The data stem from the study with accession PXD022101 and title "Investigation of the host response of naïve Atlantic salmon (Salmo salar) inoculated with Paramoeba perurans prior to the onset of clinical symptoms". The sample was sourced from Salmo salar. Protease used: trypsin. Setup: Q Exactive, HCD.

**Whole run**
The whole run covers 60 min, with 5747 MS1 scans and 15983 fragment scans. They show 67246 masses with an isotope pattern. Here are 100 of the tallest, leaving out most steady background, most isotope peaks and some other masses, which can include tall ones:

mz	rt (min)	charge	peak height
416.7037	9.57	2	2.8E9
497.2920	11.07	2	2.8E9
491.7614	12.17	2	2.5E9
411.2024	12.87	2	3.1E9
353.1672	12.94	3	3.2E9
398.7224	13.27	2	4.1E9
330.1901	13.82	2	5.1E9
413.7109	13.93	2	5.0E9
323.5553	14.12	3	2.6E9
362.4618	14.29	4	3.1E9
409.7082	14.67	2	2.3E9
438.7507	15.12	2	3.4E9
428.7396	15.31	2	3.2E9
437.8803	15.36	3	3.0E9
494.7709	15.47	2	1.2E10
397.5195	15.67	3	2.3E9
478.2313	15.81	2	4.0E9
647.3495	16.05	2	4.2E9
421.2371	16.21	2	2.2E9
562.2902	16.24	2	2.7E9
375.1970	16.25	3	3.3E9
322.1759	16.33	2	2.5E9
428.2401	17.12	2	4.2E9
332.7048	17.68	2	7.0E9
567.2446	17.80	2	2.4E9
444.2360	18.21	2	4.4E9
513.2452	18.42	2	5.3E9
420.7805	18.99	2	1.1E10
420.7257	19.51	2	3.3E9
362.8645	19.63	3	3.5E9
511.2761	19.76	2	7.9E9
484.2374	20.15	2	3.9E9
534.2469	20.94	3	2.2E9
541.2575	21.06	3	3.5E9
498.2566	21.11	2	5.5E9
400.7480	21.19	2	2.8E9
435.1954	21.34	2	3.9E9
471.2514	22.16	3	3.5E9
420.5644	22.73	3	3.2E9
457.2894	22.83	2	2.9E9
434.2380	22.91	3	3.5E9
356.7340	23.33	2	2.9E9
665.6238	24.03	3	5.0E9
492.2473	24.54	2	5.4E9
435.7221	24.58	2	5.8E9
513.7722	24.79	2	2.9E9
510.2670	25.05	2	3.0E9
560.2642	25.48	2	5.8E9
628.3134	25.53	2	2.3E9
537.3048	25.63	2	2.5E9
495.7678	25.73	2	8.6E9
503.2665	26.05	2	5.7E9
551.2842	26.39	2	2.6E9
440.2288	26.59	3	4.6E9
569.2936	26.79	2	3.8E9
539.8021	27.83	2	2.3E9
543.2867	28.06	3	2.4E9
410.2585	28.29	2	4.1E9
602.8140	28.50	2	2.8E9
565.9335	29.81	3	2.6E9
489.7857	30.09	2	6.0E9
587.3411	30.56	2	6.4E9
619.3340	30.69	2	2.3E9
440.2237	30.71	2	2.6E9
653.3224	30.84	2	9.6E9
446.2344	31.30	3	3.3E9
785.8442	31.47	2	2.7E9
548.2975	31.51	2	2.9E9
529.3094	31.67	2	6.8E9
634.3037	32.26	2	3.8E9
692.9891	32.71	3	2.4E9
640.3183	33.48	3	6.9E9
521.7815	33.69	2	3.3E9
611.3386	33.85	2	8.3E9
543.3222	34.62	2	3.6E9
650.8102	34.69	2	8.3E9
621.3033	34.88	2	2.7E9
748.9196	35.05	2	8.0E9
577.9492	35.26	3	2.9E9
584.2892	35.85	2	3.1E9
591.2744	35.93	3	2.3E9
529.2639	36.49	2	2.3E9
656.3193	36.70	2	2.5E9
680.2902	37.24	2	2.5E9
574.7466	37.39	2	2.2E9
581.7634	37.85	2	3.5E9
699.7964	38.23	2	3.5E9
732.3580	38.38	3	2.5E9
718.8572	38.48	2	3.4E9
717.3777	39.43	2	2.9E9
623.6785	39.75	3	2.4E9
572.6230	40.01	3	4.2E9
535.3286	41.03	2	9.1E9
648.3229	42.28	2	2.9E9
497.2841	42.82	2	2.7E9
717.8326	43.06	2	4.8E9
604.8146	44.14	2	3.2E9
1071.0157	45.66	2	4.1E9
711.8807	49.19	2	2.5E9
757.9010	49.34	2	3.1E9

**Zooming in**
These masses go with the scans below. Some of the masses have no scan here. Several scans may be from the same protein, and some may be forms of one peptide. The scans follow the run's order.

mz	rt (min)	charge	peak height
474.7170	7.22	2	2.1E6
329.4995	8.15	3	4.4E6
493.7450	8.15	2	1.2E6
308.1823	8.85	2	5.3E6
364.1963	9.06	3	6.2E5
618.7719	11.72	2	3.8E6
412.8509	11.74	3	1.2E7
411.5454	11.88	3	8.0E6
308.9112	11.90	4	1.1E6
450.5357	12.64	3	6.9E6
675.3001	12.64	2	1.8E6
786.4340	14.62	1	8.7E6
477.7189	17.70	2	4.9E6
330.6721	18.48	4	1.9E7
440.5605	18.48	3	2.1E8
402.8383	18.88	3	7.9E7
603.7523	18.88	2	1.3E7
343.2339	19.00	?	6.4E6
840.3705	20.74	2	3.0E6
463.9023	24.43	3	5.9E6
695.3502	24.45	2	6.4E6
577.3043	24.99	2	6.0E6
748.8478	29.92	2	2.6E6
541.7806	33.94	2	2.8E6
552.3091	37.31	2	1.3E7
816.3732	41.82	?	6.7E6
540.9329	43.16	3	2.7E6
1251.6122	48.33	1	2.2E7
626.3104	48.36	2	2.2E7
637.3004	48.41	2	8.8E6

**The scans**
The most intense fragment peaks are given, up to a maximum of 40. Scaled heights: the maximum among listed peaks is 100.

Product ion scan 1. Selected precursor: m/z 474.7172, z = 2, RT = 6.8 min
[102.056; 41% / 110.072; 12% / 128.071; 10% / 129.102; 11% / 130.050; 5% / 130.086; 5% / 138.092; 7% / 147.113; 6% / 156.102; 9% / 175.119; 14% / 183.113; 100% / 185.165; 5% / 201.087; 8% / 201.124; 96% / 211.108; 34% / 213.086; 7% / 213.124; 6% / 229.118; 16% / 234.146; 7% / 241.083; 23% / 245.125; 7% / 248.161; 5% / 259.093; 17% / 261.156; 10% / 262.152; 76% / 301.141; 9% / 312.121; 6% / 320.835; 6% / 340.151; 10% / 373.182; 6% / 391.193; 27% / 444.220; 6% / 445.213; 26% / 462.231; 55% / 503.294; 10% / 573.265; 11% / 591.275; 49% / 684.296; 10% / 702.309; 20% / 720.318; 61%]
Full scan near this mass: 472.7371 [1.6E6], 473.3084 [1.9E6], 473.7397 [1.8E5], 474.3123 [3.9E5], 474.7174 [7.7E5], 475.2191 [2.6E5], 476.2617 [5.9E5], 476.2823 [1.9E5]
Candidate sequences:
1. EVEEAESR - confident, 99%
Source protein: Biotinidase (LOC106570600, A0A1S3M651)
What each peak is: 175.119 y1; 262.152 y2; 391.193 y3; 462.231 y4; 591.275 y5; 720.318 y6; 229.118 b2; 245.125 y2-NH3; 373.182 y3-H2O; 444.220 y4-H2O; 573.265 y5-H2O; 702.309 y6-H2O; 211.108 b2-H2O; 340.151 b3-H2O; 102.056 a1; 201.124 a2; 201.087 internal EA; 241.083 internal EE-H2O; 259.093 internal EE

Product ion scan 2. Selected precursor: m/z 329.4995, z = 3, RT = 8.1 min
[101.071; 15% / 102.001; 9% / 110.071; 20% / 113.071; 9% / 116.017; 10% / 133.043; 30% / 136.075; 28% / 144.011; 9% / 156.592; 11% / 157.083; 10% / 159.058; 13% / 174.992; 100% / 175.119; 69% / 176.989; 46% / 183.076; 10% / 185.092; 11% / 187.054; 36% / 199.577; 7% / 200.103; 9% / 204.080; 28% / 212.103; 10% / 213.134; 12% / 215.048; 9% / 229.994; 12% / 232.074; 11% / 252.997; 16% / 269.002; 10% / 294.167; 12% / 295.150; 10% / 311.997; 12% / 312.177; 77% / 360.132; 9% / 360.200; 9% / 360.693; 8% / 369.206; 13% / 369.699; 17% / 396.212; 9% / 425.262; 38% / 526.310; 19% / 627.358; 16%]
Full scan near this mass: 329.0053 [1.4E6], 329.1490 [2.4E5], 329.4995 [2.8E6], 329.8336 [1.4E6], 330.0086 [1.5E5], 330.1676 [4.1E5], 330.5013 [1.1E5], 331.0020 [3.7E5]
Candidate sequences:
1. C[Carbamidomethyl]AQTTIHR - confident, 99%
Source protein: Properdin-like (LOC106572045, A0A1S3MDI6)
What each peak is: 175.119 y1; 312.177 y2; 156.592 y2²⁺; 425.262 y3; 213.134 y3²⁺; 526.310 y4; 627.358 y5; 232.074 b2; 360.132 b3; 294.167 y2-H2O; 295.150 y2-NH3; 369.206 y6-H2O²⁺; 369.699 y6-NH3²⁺; 133.043 a1; 204.080 a2; 200.103 internal AQ; 101.071 immonium Q; 110.071 immonium H

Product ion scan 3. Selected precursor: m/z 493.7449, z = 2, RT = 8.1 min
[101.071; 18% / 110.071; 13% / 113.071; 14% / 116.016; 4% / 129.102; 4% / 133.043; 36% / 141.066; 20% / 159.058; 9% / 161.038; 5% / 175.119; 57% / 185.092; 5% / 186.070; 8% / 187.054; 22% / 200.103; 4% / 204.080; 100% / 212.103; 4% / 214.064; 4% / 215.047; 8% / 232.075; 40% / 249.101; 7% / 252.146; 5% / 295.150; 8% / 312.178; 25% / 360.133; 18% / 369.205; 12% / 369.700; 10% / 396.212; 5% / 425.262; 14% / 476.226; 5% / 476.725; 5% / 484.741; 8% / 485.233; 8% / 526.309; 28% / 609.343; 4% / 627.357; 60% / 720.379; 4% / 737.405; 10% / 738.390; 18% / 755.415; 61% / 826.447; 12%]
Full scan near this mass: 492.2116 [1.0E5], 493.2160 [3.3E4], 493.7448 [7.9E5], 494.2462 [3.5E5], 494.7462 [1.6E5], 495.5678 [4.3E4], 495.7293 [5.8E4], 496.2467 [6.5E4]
Same neutral mass as scan 2, in a different charge state and at about the same time. Recurring here: that scan's b2, b3, y1, y2, y3, y4 and y5.
Candidate sequences:
1. C[Carbamidomethyl]AQTTIHR - confident, 99%
Source protein: Properdin-like (LOC106572045, A0A1S3MDI6)
What each peak is: 175.119 y1; 312.178 y2; 425.262 y3; 526.309 y4; 627.357 y5; 755.415 y6; 826.447 y7; 232.075 b2; 360.133 b3; 295.150 y2-NH3; 609.343 y5-H2O; 737.405 y6-H2O; 738.390 y6-NH3; 369.205 y6-H2O²⁺; 369.700 y6-NH3²⁺; 214.064 b2-H2O; 133.043 a1; 204.080 a2; 484.741 p-H2O²⁺; 485.233 p-NH3²⁺; 200.103 internal AQ; 101.071 immonium Q; 110.071 immonium H

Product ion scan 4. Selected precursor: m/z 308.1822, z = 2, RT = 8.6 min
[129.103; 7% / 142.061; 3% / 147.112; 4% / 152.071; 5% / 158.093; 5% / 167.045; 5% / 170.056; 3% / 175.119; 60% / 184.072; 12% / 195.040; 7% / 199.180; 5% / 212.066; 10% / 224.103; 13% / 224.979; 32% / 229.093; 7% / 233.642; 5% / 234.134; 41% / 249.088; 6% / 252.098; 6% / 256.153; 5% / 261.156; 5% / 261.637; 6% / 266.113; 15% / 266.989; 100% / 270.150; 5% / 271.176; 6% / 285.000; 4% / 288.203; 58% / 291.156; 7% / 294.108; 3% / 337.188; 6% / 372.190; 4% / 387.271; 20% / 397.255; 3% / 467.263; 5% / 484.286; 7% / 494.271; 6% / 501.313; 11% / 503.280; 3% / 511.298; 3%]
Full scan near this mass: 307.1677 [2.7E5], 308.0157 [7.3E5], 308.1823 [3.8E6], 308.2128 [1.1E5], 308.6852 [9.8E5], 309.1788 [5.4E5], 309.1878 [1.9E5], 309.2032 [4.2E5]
Candidate sequences:
1. GGGVGLR - unlikely, 20%
2. GGGGVLR - unlikely, 20%
3. something else - possible, 60%
The peaks leave doubt about the order of one residue pair.
Source protein: Solute carrier family 43 member 3 isoform X1 (LOC106597059, A0ABM3EMP9), if the peptide is right
What each peak is for the first candidate: 175.119 y1; 288.203 y2; 501.313 y5; 158.093 y1-NH3; 271.176 y2-NH3; 484.286 y5-NH3

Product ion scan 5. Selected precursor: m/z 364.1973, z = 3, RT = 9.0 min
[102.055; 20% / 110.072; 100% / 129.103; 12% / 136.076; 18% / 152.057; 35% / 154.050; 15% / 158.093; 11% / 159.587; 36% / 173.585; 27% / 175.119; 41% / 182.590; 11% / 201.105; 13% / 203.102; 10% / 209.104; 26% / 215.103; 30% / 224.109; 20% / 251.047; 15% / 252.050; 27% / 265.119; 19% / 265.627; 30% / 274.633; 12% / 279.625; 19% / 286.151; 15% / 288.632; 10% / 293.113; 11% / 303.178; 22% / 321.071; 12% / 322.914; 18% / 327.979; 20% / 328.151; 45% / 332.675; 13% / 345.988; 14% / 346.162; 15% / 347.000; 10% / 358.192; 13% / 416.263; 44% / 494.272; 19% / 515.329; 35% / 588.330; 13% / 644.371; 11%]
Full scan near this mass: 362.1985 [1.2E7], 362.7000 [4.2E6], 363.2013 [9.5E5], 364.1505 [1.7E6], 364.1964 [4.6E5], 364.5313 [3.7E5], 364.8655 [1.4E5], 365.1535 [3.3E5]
Candidate sequences:
1. HAHTEVLQR - confident, 99%
Source protein: Biotinidase (LOC106570600, A0A1S3M651)
What each peak is: 175.119 y1; 303.178 y2; 416.263 y3; 515.329 y4; 644.371 y5; 209.104 b2; 346.162 b3; 173.585 b3²⁺; 224.109 b4²⁺; 288.632 b5²⁺; 158.093 y1-NH3; 286.151 y2-NH3; 328.151 b3-H2O; 215.103 b4-H2O²⁺; 279.625 b5-H2O²⁺; 358.192 p-H2O³⁺; 102.055 immonium E; 110.072 immonium H

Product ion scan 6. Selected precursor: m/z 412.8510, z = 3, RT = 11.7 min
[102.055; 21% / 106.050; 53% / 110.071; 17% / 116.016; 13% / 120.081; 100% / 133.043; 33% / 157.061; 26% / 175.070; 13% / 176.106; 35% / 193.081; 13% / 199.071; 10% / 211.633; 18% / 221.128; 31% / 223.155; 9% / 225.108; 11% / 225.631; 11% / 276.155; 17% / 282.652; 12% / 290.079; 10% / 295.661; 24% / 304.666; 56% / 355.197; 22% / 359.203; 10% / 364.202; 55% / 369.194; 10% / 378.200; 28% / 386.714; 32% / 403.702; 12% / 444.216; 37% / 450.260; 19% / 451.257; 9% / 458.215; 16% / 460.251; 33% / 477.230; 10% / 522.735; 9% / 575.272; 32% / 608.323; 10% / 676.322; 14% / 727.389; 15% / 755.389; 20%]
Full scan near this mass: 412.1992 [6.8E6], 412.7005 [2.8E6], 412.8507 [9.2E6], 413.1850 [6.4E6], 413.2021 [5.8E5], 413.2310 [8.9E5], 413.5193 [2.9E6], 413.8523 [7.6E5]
Candidate sequences:
1. RVGHTGFC[Carbamidomethyl]ESS - confident, 99%
Source protein: a variant or close relative of Plasma retinol-binding protein II (LOC106578982, A0A1S3NEB8)
What each peak is: 106.050 y1; 193.081 y2; 450.260 b4; 225.631 b4²⁺; 276.155 b5²⁺; 608.323 b6; 304.666 b6²⁺; 755.389 b7; 378.200 b7²⁺; 458.215 b8²⁺; 522.735 b9²⁺; 175.070 y2-H2O; 120.081 b2-NH3²⁺; 295.661 b6-H2O²⁺; 369.194 b7-H2O²⁺; 290.079 internal C[Carbamidomethyl]E; 102.055 immonium E; 110.071 immonium H; 133.043 immonium C(cam)

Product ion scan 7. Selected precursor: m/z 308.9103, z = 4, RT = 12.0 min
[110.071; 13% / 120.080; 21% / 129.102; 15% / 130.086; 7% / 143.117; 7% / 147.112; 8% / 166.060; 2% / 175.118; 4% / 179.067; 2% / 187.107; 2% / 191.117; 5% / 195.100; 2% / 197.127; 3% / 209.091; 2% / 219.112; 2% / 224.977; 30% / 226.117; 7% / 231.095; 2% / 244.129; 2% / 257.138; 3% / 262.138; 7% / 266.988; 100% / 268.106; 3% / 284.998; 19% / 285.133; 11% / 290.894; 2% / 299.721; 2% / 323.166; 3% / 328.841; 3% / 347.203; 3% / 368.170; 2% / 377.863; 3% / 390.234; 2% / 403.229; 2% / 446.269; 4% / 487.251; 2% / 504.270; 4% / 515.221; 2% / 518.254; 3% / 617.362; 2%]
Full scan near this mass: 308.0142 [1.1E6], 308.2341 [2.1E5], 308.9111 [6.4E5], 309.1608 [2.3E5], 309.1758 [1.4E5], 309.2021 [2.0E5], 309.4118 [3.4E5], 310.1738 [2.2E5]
Candidate sequences:
1. TFHTELNKDK - confident, 99%
Source protein: Complement component C7 (c7b, A0A1S3LH18)
What each peak is: 147.112 y1; 262.138 y2; 390.234 y3; 504.270 y4; 617.362 y5; 328.841 y8³⁺; 377.863 y9³⁺; 129.102 y1-H2O; 130.086 y1-NH3; 244.129 y2-H2O; 187.107 y3-NH3²⁺; 487.251 y4-NH3; 368.170 b3-H2O; 515.221 internal FHTE; 110.071 immonium H; 120.080 immonium F

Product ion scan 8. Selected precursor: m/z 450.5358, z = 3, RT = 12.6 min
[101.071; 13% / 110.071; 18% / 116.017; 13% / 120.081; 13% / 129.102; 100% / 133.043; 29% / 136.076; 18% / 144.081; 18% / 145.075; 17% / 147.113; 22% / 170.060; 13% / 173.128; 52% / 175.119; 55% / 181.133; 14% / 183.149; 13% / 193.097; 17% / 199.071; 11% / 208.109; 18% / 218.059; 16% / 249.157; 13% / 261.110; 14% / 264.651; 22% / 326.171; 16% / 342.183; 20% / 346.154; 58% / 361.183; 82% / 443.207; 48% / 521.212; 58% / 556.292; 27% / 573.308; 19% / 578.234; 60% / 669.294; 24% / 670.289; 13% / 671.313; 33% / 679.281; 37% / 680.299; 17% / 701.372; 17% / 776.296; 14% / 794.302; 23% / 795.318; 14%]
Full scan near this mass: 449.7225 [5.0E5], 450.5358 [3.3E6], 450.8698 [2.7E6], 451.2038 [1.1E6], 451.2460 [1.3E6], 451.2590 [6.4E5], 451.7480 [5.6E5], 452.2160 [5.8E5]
Candidate sequences:
1. KGC[Carbamidomethyl]PLDTGC[Carbamidomethyl]GER - confident, 99%
Source protein: Complement component C7 (c7b, A0A1S3LH18)
What each peak is: 175.119 y1; 361.183 y3; 521.212 y4; 261.110 y4²⁺; 578.234 y5; 679.281 y6; 794.302 y7; 346.154 b3; 443.207 b4; 556.292 b5; 671.313 b6; 776.296 y7-H2O; 218.059 internal GC[Carbamidomethyl]; 326.171 internal PLD; 133.043 immonium C(cam)

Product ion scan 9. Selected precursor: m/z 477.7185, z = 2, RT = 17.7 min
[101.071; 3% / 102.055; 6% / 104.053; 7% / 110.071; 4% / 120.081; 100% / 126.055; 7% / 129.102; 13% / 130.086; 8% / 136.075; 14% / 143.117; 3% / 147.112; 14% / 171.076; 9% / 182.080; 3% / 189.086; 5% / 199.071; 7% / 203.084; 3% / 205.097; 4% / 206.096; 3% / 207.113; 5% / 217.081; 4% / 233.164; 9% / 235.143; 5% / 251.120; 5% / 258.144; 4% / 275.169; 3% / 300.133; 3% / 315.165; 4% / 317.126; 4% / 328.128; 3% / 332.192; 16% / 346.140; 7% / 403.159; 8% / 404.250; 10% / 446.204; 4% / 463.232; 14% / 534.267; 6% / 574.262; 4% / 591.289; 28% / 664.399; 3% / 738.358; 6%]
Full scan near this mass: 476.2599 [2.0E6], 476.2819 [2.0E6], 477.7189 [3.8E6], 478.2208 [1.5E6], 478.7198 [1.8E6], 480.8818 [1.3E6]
Candidate sequences:
1. ESFGAMGQK - confident, 99%
Source protein: Complement C1q-like protein 2 (LOC106563105, A0A1S3KZ01)
What each peak is: 147.112 y1; 275.169 y2; 332.192 y3; 463.232 y4; 534.267 y5; 591.289 y6; 738.358 y7; 217.081 b2; 129.102 y1-H2O; 130.086 y1-NH3; 258.144 y2-NH3; 315.165 y3-NH3; 446.204 y4-NH3; 574.262 y6-NH3; 199.071 b2-H2O; 346.140 b3-H2O; 403.159 b4-H2O; 102.055 a1; 189.086 a2; 203.084 internal AM; 205.097 internal FG; 317.126 internal MGQ; 101.071 immonium Q; 104.053 immonium M; 120.081 immonium F

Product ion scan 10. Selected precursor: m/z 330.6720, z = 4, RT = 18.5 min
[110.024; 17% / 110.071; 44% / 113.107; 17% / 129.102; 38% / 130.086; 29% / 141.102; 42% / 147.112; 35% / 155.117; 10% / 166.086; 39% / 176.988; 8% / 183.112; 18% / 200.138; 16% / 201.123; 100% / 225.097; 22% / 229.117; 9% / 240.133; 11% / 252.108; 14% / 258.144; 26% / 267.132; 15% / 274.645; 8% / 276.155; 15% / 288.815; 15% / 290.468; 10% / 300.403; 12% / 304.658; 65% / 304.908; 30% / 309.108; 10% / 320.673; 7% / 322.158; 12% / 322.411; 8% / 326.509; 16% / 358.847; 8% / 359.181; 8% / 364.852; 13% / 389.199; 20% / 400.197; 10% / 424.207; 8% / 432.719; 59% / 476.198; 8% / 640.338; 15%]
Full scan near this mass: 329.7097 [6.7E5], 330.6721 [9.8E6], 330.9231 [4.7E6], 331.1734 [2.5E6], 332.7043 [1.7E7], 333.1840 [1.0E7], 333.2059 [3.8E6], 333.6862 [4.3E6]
Candidate sequences:
1. NLDLSHNHLEK - confident, 99%
Source protein: Leucine-rich alpha-2-glycoprotein isoform X1 (LOC106571173, A0A1S3M888)
What each peak is: 147.112 y1; 276.155 y2; 640.338 y5; 320.673 y5²⁺; 389.199 y6²⁺; 432.719 y7²⁺; 288.815 y7³⁺; 326.509 y8³⁺; 364.852 y9³⁺; 129.102 y1-H2O; 130.086 y1-NH3; 258.144 y2-H2O; 424.207 y7-NH3²⁺; 200.138 a2; 476.198 internal SHNH; 110.071 immonium H

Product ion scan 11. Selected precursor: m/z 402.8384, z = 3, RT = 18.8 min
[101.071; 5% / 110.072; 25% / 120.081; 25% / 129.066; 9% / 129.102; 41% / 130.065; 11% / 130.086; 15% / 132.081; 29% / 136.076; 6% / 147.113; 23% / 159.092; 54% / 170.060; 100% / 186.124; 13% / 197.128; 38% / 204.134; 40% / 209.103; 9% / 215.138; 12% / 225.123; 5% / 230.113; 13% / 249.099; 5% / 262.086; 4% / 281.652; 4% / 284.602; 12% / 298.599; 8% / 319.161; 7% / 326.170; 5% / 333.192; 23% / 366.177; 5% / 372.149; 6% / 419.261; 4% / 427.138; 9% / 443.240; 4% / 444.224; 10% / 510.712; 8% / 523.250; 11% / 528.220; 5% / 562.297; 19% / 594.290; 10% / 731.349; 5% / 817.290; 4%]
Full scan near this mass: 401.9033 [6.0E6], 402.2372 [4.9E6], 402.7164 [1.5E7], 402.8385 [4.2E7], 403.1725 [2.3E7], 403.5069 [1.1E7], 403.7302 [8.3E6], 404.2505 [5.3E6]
Candidate sequences:
1. WC[Carbamidomethyl]EHAGFDGK - confident, 99%
Source protein: Properdin-like (LOC106572045, A0A1S3MDI6)
What each peak is: 147.113 y1; 204.134 y2; 319.161 y3; 523.250 y5; 594.290 y6; 731.349 y7; 366.177 y7²⁺; 510.712 y9²⁺; 129.102 y1-H2O; 130.086 y1-NH3; 186.124 y2-H2O; 427.138 internal C[Carbamidomethyl]EH; 110.072 immonium H; 120.081 immonium F; 159.092 immonium W

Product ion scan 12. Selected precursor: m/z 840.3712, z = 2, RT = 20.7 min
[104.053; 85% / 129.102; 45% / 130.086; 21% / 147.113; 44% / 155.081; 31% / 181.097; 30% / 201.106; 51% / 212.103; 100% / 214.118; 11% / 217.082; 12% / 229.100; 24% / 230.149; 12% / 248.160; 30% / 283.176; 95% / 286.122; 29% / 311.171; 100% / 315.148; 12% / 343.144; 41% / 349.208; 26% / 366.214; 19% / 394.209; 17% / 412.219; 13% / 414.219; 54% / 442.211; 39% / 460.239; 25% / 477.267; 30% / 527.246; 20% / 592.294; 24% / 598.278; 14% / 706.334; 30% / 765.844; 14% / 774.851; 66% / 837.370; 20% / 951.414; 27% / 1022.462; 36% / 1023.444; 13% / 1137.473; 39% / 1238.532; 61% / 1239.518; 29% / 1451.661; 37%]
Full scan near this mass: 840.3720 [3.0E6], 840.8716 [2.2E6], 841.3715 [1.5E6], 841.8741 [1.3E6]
Candidate sequences:
1. MPGGVTDANMNDQTTK - confident, 99%
Source protein: Cystatin (CYT, B5X6A6)
What each peak is: 147.113 y1; 248.160 y2; 349.208 y3; 477.267 y4; 592.294 y5; 706.334 y6; 837.370 y7; 951.414 y8; 1022.462 y9; 1137.473 y10; 1238.532 y11; 774.851 y15²⁺; 229.100 b2; 286.122 b3; 343.144 b4; 442.211 b5; 129.102 y1-H2O; 130.086 y1-NH3; 230.149 y2-H2O; 460.239 y4-NH3; 765.844 y15-H2O²⁺; 201.106 a2; 315.148 a4; 414.219 a5; 155.081 internal PG; 212.103 internal PGG; 214.118 internal GGV; 217.082 internal TD; 311.171 internal PGGV; 412.219 internal PGGVT; 527.246 internal PGGVTD; 104.053 immonium M

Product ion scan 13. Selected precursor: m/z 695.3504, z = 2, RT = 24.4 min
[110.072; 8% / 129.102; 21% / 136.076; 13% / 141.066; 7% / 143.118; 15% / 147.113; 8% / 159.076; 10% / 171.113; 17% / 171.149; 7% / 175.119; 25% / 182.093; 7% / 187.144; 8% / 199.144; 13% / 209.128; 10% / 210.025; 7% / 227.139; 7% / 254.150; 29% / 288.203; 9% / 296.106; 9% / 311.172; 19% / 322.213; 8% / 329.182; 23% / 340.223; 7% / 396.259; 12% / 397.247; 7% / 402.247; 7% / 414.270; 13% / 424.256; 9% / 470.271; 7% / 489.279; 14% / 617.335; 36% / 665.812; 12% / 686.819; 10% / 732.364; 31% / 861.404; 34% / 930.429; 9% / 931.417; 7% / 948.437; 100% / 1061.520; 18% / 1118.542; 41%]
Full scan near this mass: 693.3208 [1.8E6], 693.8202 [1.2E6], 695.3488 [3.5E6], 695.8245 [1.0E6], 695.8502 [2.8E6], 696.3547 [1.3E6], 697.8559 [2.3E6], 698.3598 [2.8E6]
Candidate sequences:
1. GTLGLSEDQSNIR - confident, 99%
Source protein: Protein HEG isoform X1 (LOC106582283, A0A1S3NZ72)
What each peak is: 175.119 y1; 288.203 y2; 402.247 y3; 489.279 y4; 617.335 y5; 732.364 y6; 861.404 y7; 948.437 y8; 1061.520 y9; 1118.542 y10; 159.076 b2; 329.182 b4; 930.429 y8-H2O; 931.417 y8-NH3; 141.066 b2-H2O; 254.150 b3-H2O; 311.172 b4-H2O; 424.256 b5-H2O; 143.118 internal LG-CO; 171.113 internal LG

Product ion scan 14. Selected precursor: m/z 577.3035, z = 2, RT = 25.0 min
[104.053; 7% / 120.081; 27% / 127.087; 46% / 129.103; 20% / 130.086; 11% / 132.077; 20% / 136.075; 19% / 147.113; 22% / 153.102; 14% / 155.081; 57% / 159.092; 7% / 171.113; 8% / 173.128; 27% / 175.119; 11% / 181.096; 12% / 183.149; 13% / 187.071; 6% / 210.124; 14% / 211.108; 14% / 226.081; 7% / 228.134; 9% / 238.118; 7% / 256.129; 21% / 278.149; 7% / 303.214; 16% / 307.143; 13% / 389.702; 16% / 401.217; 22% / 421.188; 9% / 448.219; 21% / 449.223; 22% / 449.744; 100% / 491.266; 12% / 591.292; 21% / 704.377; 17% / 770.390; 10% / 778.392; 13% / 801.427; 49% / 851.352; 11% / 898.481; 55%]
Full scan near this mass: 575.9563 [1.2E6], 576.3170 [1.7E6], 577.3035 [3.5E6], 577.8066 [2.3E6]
Candidate sequences:
1. GPTPPLGLNC[Carbamidomethyl]K - confident, 99%
Source protein: Complement component C7 (c7b, A0A1S3LH18)
What each peak is: 147.113 y1; 307.143 y2; 421.188 y3; 591.292 y5; 704.377 y6; 801.427 y7; 401.217 y7²⁺; 898.481 y8; 449.744 y8²⁺; 155.081 b2; 256.129 b3; 129.103 y1-H2O; 130.086 y1-NH3; 491.266 y9-H2O²⁺; 238.118 b3-H2O; 127.087 a2; 228.134 a3; 171.113 internal LG

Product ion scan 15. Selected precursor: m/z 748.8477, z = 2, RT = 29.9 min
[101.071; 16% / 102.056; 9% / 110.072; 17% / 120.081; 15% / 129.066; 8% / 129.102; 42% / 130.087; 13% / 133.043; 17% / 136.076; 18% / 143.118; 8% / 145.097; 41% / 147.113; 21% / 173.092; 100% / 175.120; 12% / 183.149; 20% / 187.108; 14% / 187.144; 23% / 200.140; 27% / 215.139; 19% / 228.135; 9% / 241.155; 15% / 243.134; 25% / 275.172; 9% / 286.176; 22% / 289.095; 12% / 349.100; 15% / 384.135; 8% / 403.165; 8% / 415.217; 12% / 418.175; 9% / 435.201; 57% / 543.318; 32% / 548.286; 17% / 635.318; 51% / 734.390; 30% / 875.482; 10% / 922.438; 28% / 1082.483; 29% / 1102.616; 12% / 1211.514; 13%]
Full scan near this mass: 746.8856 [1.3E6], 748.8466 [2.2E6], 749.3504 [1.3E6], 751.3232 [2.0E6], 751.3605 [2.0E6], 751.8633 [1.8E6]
Candidate sequences:
1. TALEC[Carbamidomethyl]GMVSIC[Carbamidomethyl]QK - confident, 99%
Source protein: Prosaposin isoform X1 (sftpba, A0A1S3KZ67)
What each peak is: 147.113 y1; 275.172 y2; 435.201 y3; 548.286 y4; 635.318 y5; 734.390 y6; 922.438 y8; 1082.483 y9; 1211.514 y10; 173.092 b2; 286.176 b3; 415.217 b4; 129.102 y1-H2O; 130.087 y1-NH3; 418.175 y3-NH3; 145.097 a2; 187.108 internal VS; 215.139 internal LE-CO; 243.134 internal LE; 289.095 internal C[Carbamidomethyl]Q; 349.100 internal C[Carbamidomethyl]GM; 403.165 internal LEC[Carbamidomethyl]; 101.071 immonium Q; 102.056 immonium E; 133.043 immonium C(cam)

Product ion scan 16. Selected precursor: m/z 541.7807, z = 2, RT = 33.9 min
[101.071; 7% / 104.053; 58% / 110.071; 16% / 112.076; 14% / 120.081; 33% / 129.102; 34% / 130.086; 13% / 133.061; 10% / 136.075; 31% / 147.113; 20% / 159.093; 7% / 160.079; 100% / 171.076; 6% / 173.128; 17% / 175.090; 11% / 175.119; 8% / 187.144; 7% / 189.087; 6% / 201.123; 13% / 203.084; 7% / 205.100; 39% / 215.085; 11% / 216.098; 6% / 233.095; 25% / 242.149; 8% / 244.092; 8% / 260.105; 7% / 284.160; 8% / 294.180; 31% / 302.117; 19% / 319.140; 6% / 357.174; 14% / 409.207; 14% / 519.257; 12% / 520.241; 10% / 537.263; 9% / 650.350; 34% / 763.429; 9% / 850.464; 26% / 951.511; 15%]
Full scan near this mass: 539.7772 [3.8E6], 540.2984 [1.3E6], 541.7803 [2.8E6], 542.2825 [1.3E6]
Candidate sequences:
1. MTSIIQDFK - confident, 99%
Source protein: Apolipoprotein A-IV-like (LOC123729203, A0ABM3DKQ8)
What each peak is: 147.113 y1; 294.180 y2; 409.207 y3; 537.263 y4; 650.350 y5; 763.429 y6; 850.464 y7; 951.511 y8; 233.095 b2; 129.102 y1-H2O; 130.086 y1-NH3; 519.257 y4-H2O; 520.241 y4-NH3; 215.085 b2-H2O; 302.117 b3-H2O; 205.100 a2; 171.076 internal TS-H2O; 173.128 internal SI-CO; 189.087 internal TS; 201.123 internal SI; 216.098 internal QD-CO; 242.149 internal IQ; 244.092 internal QD; 357.174 internal IQD; 101.071 immonium Q; 104.053 immonium M; 120.081 immonium F

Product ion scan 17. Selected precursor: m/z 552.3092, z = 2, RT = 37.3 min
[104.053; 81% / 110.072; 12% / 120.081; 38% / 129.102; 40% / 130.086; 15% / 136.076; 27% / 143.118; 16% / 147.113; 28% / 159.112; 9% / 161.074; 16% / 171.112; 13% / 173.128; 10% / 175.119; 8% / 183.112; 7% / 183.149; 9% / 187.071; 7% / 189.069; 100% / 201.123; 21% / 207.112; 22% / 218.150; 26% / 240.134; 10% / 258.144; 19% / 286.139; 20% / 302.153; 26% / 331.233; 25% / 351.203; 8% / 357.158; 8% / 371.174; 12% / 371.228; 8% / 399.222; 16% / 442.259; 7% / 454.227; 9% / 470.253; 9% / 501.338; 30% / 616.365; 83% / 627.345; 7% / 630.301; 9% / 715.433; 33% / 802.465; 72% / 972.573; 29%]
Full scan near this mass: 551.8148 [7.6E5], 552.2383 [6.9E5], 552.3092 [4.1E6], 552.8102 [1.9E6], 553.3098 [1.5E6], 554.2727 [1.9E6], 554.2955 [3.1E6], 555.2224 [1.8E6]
Candidate sequences:
1. TVTWDILQK - probable, 85%
2. MGIKHRFSK - unlikely, 10%
More than one sequence is compatible with the scan.
What each peak is for the first candidate: 147.113 y1; 501.338 y4; 616.365 y5; 201.123 b2; 129.102 y1-H2O; 130.086 y1-NH3; 258.144 y2-NH3; 371.228 y3-NH3; 183.112 b2-H2O; 173.128 a2

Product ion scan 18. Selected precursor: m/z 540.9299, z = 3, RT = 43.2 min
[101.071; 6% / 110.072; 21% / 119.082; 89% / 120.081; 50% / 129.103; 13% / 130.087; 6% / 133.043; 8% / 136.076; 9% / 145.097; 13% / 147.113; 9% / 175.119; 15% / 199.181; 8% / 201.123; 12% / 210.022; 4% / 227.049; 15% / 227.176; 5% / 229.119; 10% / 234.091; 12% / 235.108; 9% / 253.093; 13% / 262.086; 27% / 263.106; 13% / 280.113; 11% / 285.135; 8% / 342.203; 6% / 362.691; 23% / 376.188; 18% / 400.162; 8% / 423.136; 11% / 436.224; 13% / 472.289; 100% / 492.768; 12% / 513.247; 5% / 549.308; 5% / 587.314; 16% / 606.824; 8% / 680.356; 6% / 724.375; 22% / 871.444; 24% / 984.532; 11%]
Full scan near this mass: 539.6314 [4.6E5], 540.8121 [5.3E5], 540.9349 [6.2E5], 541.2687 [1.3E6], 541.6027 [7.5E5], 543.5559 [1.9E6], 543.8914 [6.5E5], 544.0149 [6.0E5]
Candidate sequences:
1. TC[Carbamidomethyl]FDILFHDPTVR - confident, 99%
Source protein: Biotinidase (LOC106570600, A0A1S3M651)
What each peak is: 175.119 y1; 472.289 y4; 587.314 y5; 724.375 y6; 362.691 y6²⁺; 871.444 y7; 436.224 y7²⁺; 984.532 y8; 492.768 y8²⁺; 549.308 y9²⁺; 606.824 y10²⁺; 680.356 y11²⁺; 262.086 b2; 234.091 a2; 199.181 internal IL-CO; 201.123 internal TV; 227.176 internal IL; 229.119 internal DI; 253.093 internal HD; 285.135 internal FH; 342.203 internal DIL; 376.188 internal FDI; 400.162 internal FHD; 423.136 internal C[Carbamidomethyl]FD; 513.247 internal LFHD; 110.072 immonium H; 120.081 immonium F; 133.043 immonium C(cam)

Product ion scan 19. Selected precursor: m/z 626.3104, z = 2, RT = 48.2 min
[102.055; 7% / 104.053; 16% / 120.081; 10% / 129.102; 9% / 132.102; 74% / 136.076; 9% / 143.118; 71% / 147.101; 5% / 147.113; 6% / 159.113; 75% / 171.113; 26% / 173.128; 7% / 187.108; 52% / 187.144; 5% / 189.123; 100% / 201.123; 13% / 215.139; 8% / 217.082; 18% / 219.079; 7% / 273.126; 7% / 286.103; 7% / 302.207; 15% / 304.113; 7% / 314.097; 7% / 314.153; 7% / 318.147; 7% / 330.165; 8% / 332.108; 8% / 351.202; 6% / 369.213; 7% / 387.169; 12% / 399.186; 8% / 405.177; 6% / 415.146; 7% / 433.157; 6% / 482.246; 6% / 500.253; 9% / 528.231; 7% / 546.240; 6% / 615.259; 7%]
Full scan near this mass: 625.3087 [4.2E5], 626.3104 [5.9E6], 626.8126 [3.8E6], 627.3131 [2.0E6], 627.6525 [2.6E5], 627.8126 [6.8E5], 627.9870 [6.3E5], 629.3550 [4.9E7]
Candidate sequences:
1. SVMSLTDSELGL - confident, 99%
Source protein: Leucine-rich alpha-2-glycoprotein isoform X1 (LOC106571173, A0A1S3M888)
What each peak is: 132.102 y1; 189.123 y2; 302.207 y3; 187.108 b2; 318.147 b3; 405.177 b4; 171.113 y2-H2O; 387.169 b4-H2O; 500.253 b5-H2O; 159.113 a2; 173.128 internal SL-CO; 187.144 internal LT-CO; 201.123 internal SL; 215.139 internal LT; 217.082 internal TD; 219.079 internal MS; 286.103 internal TDS-H2O; 304.113 internal TDS; 314.097 internal DSE-H2O; 330.165 internal LTD; 332.108 internal DSE; 433.157 internal TDSE; 102.055 immonium E; 104.053 immonium M

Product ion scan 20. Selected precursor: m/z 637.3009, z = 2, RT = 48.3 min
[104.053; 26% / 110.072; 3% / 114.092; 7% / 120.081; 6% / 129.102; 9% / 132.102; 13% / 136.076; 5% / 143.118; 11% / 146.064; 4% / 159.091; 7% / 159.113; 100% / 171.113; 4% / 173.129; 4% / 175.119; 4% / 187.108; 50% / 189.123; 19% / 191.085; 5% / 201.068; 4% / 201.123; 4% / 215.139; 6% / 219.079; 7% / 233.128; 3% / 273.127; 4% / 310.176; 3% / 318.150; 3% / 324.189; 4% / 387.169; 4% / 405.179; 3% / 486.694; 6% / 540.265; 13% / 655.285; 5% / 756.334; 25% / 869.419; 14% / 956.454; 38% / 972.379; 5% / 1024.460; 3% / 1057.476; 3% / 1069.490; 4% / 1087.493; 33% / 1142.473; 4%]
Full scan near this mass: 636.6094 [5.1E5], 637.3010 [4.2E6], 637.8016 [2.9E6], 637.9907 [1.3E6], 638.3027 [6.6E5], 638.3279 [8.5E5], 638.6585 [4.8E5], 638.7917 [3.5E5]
Candidate sequences: no peptide assigned

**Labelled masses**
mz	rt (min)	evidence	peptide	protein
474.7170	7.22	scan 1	EVEEAESR	Biotinidase (A0A1S3M651)
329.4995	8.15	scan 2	C[Carbamidomethyl]AQTTIHR	Properdin-like (A0A1S3MDI6)
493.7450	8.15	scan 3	C[Carbamidomethyl]AQTTIHR	Properdin-like (A0A1S3MDI6)
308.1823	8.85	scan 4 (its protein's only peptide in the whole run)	GGGVGLR (only a guess)	Solute carrier family 43 member 3 isoform X1 (A0ABM3EMP9), if the peptide is right (rests on one peptide)
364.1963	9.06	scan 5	HAHTEVLQR	Biotinidase (A0A1S3M651)
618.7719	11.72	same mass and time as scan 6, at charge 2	RVGHTGFC[Carbamidomethyl]ESS	a variant or close relative of Plasma retinol-binding protein II (A0A1S3NEB8)
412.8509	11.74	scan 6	RVGHTGFC[Carbamidomethyl]ESS	a variant or close relative of Plasma retinol-binding protein II (A0A1S3NEB8)
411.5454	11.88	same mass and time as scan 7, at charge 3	TFHTELNKDK	c7b
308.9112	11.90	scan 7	TFHTELNKDK	c7b
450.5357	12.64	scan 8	KGC[Carbamidomethyl]PLDTGC[Carbamidomethyl]GER	c7b
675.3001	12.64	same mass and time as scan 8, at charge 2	KGC[Carbamidomethyl]PLDTGC[Carbamidomethyl]GER	c7b
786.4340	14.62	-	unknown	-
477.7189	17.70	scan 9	ESFGAMGQK	Complement C1q-like protein 2 (A0A1S3KZ01)
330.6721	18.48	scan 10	NLDLSHNHLEK	Leucine-rich alpha-2-glycoprotein isoform X1 (A0A1S3M888)
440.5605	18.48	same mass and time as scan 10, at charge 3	NLDLSHNHLEK	Leucine-rich alpha-2-glycoprotein isoform X1 (A0A1S3M888)
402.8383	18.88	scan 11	WC[Carbamidomethyl]EHAGFDGK	Properdin-like (A0A1S3MDI6)
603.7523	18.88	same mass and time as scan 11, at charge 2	WC[Carbamidomethyl]EHAGFDGK	Properdin-like (A0A1S3MDI6)
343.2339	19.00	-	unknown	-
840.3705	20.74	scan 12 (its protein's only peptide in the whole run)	MPGGVTDANMNDQTTK	CYT (rests on one peptide)
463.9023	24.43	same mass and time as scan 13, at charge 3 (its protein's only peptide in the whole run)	GTLGLSEDQSNIR	Protein HEG isoform X1 (A0A1S3NZ72) (rests on one peptide)
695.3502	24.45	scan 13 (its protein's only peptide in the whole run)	GTLGLSEDQSNIR	Protein HEG isoform X1 (A0A1S3NZ72) (rests on one peptide)
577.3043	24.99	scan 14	GPTPPLGLNC[Carbamidomethyl]K	c7b
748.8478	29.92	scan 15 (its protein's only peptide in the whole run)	TALEC[Carbamidomethyl]GMVSIC[Carbamidomethyl]QK	sftpba (rests on one peptide)
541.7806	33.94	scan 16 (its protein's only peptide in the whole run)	MTSIIQDFK	Apolipoprotein A-IV-like (A0ABM3DKQ8) (rests on one peptide)
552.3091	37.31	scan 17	TVTWDILQK	-
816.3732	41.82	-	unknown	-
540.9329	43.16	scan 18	TC[Carbamidomethyl]FDILFHDPTVR	Biotinidase (A0A1S3M651)
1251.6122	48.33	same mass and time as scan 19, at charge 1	SVMSLTDSELGL	Leucine-rich alpha-2-glycoprotein isoform X1 (A0A1S3M888)
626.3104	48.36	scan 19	SVMSLTDSELGL	Leucine-rich alpha-2-glycoprotein isoform X1 (A0A1S3M888)
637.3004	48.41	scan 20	unknown	-

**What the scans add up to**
- Scans 1, 5 and 18: 3 peptides of Biotinidase (LOC106570600, A0A1S3M651). These scans cover residues 128-136, 224-236 and 542-549 of its 612 residues.
- Scans 2, 3 and 11: 2 peptides of Properdin-like (LOC106572045, A0A1S3MDI6). These scans cover residues 101-108 and 342-351 of its 449 residues.
- Scans 7, 8 and 14: 3 peptides of Complement component C7 (c7b, A0A1S3LH18). These scans cover residues 79-90, 225-234 and 683-693 of its 812 residues.
- Scans 10 and 19: 2 peptides of Leucine-rich alpha-2-glycoprotein isoform X1 (LOC106571173, A0A1S3M888). These scans cover residues 223-233 and 370-381 of its 381 residues.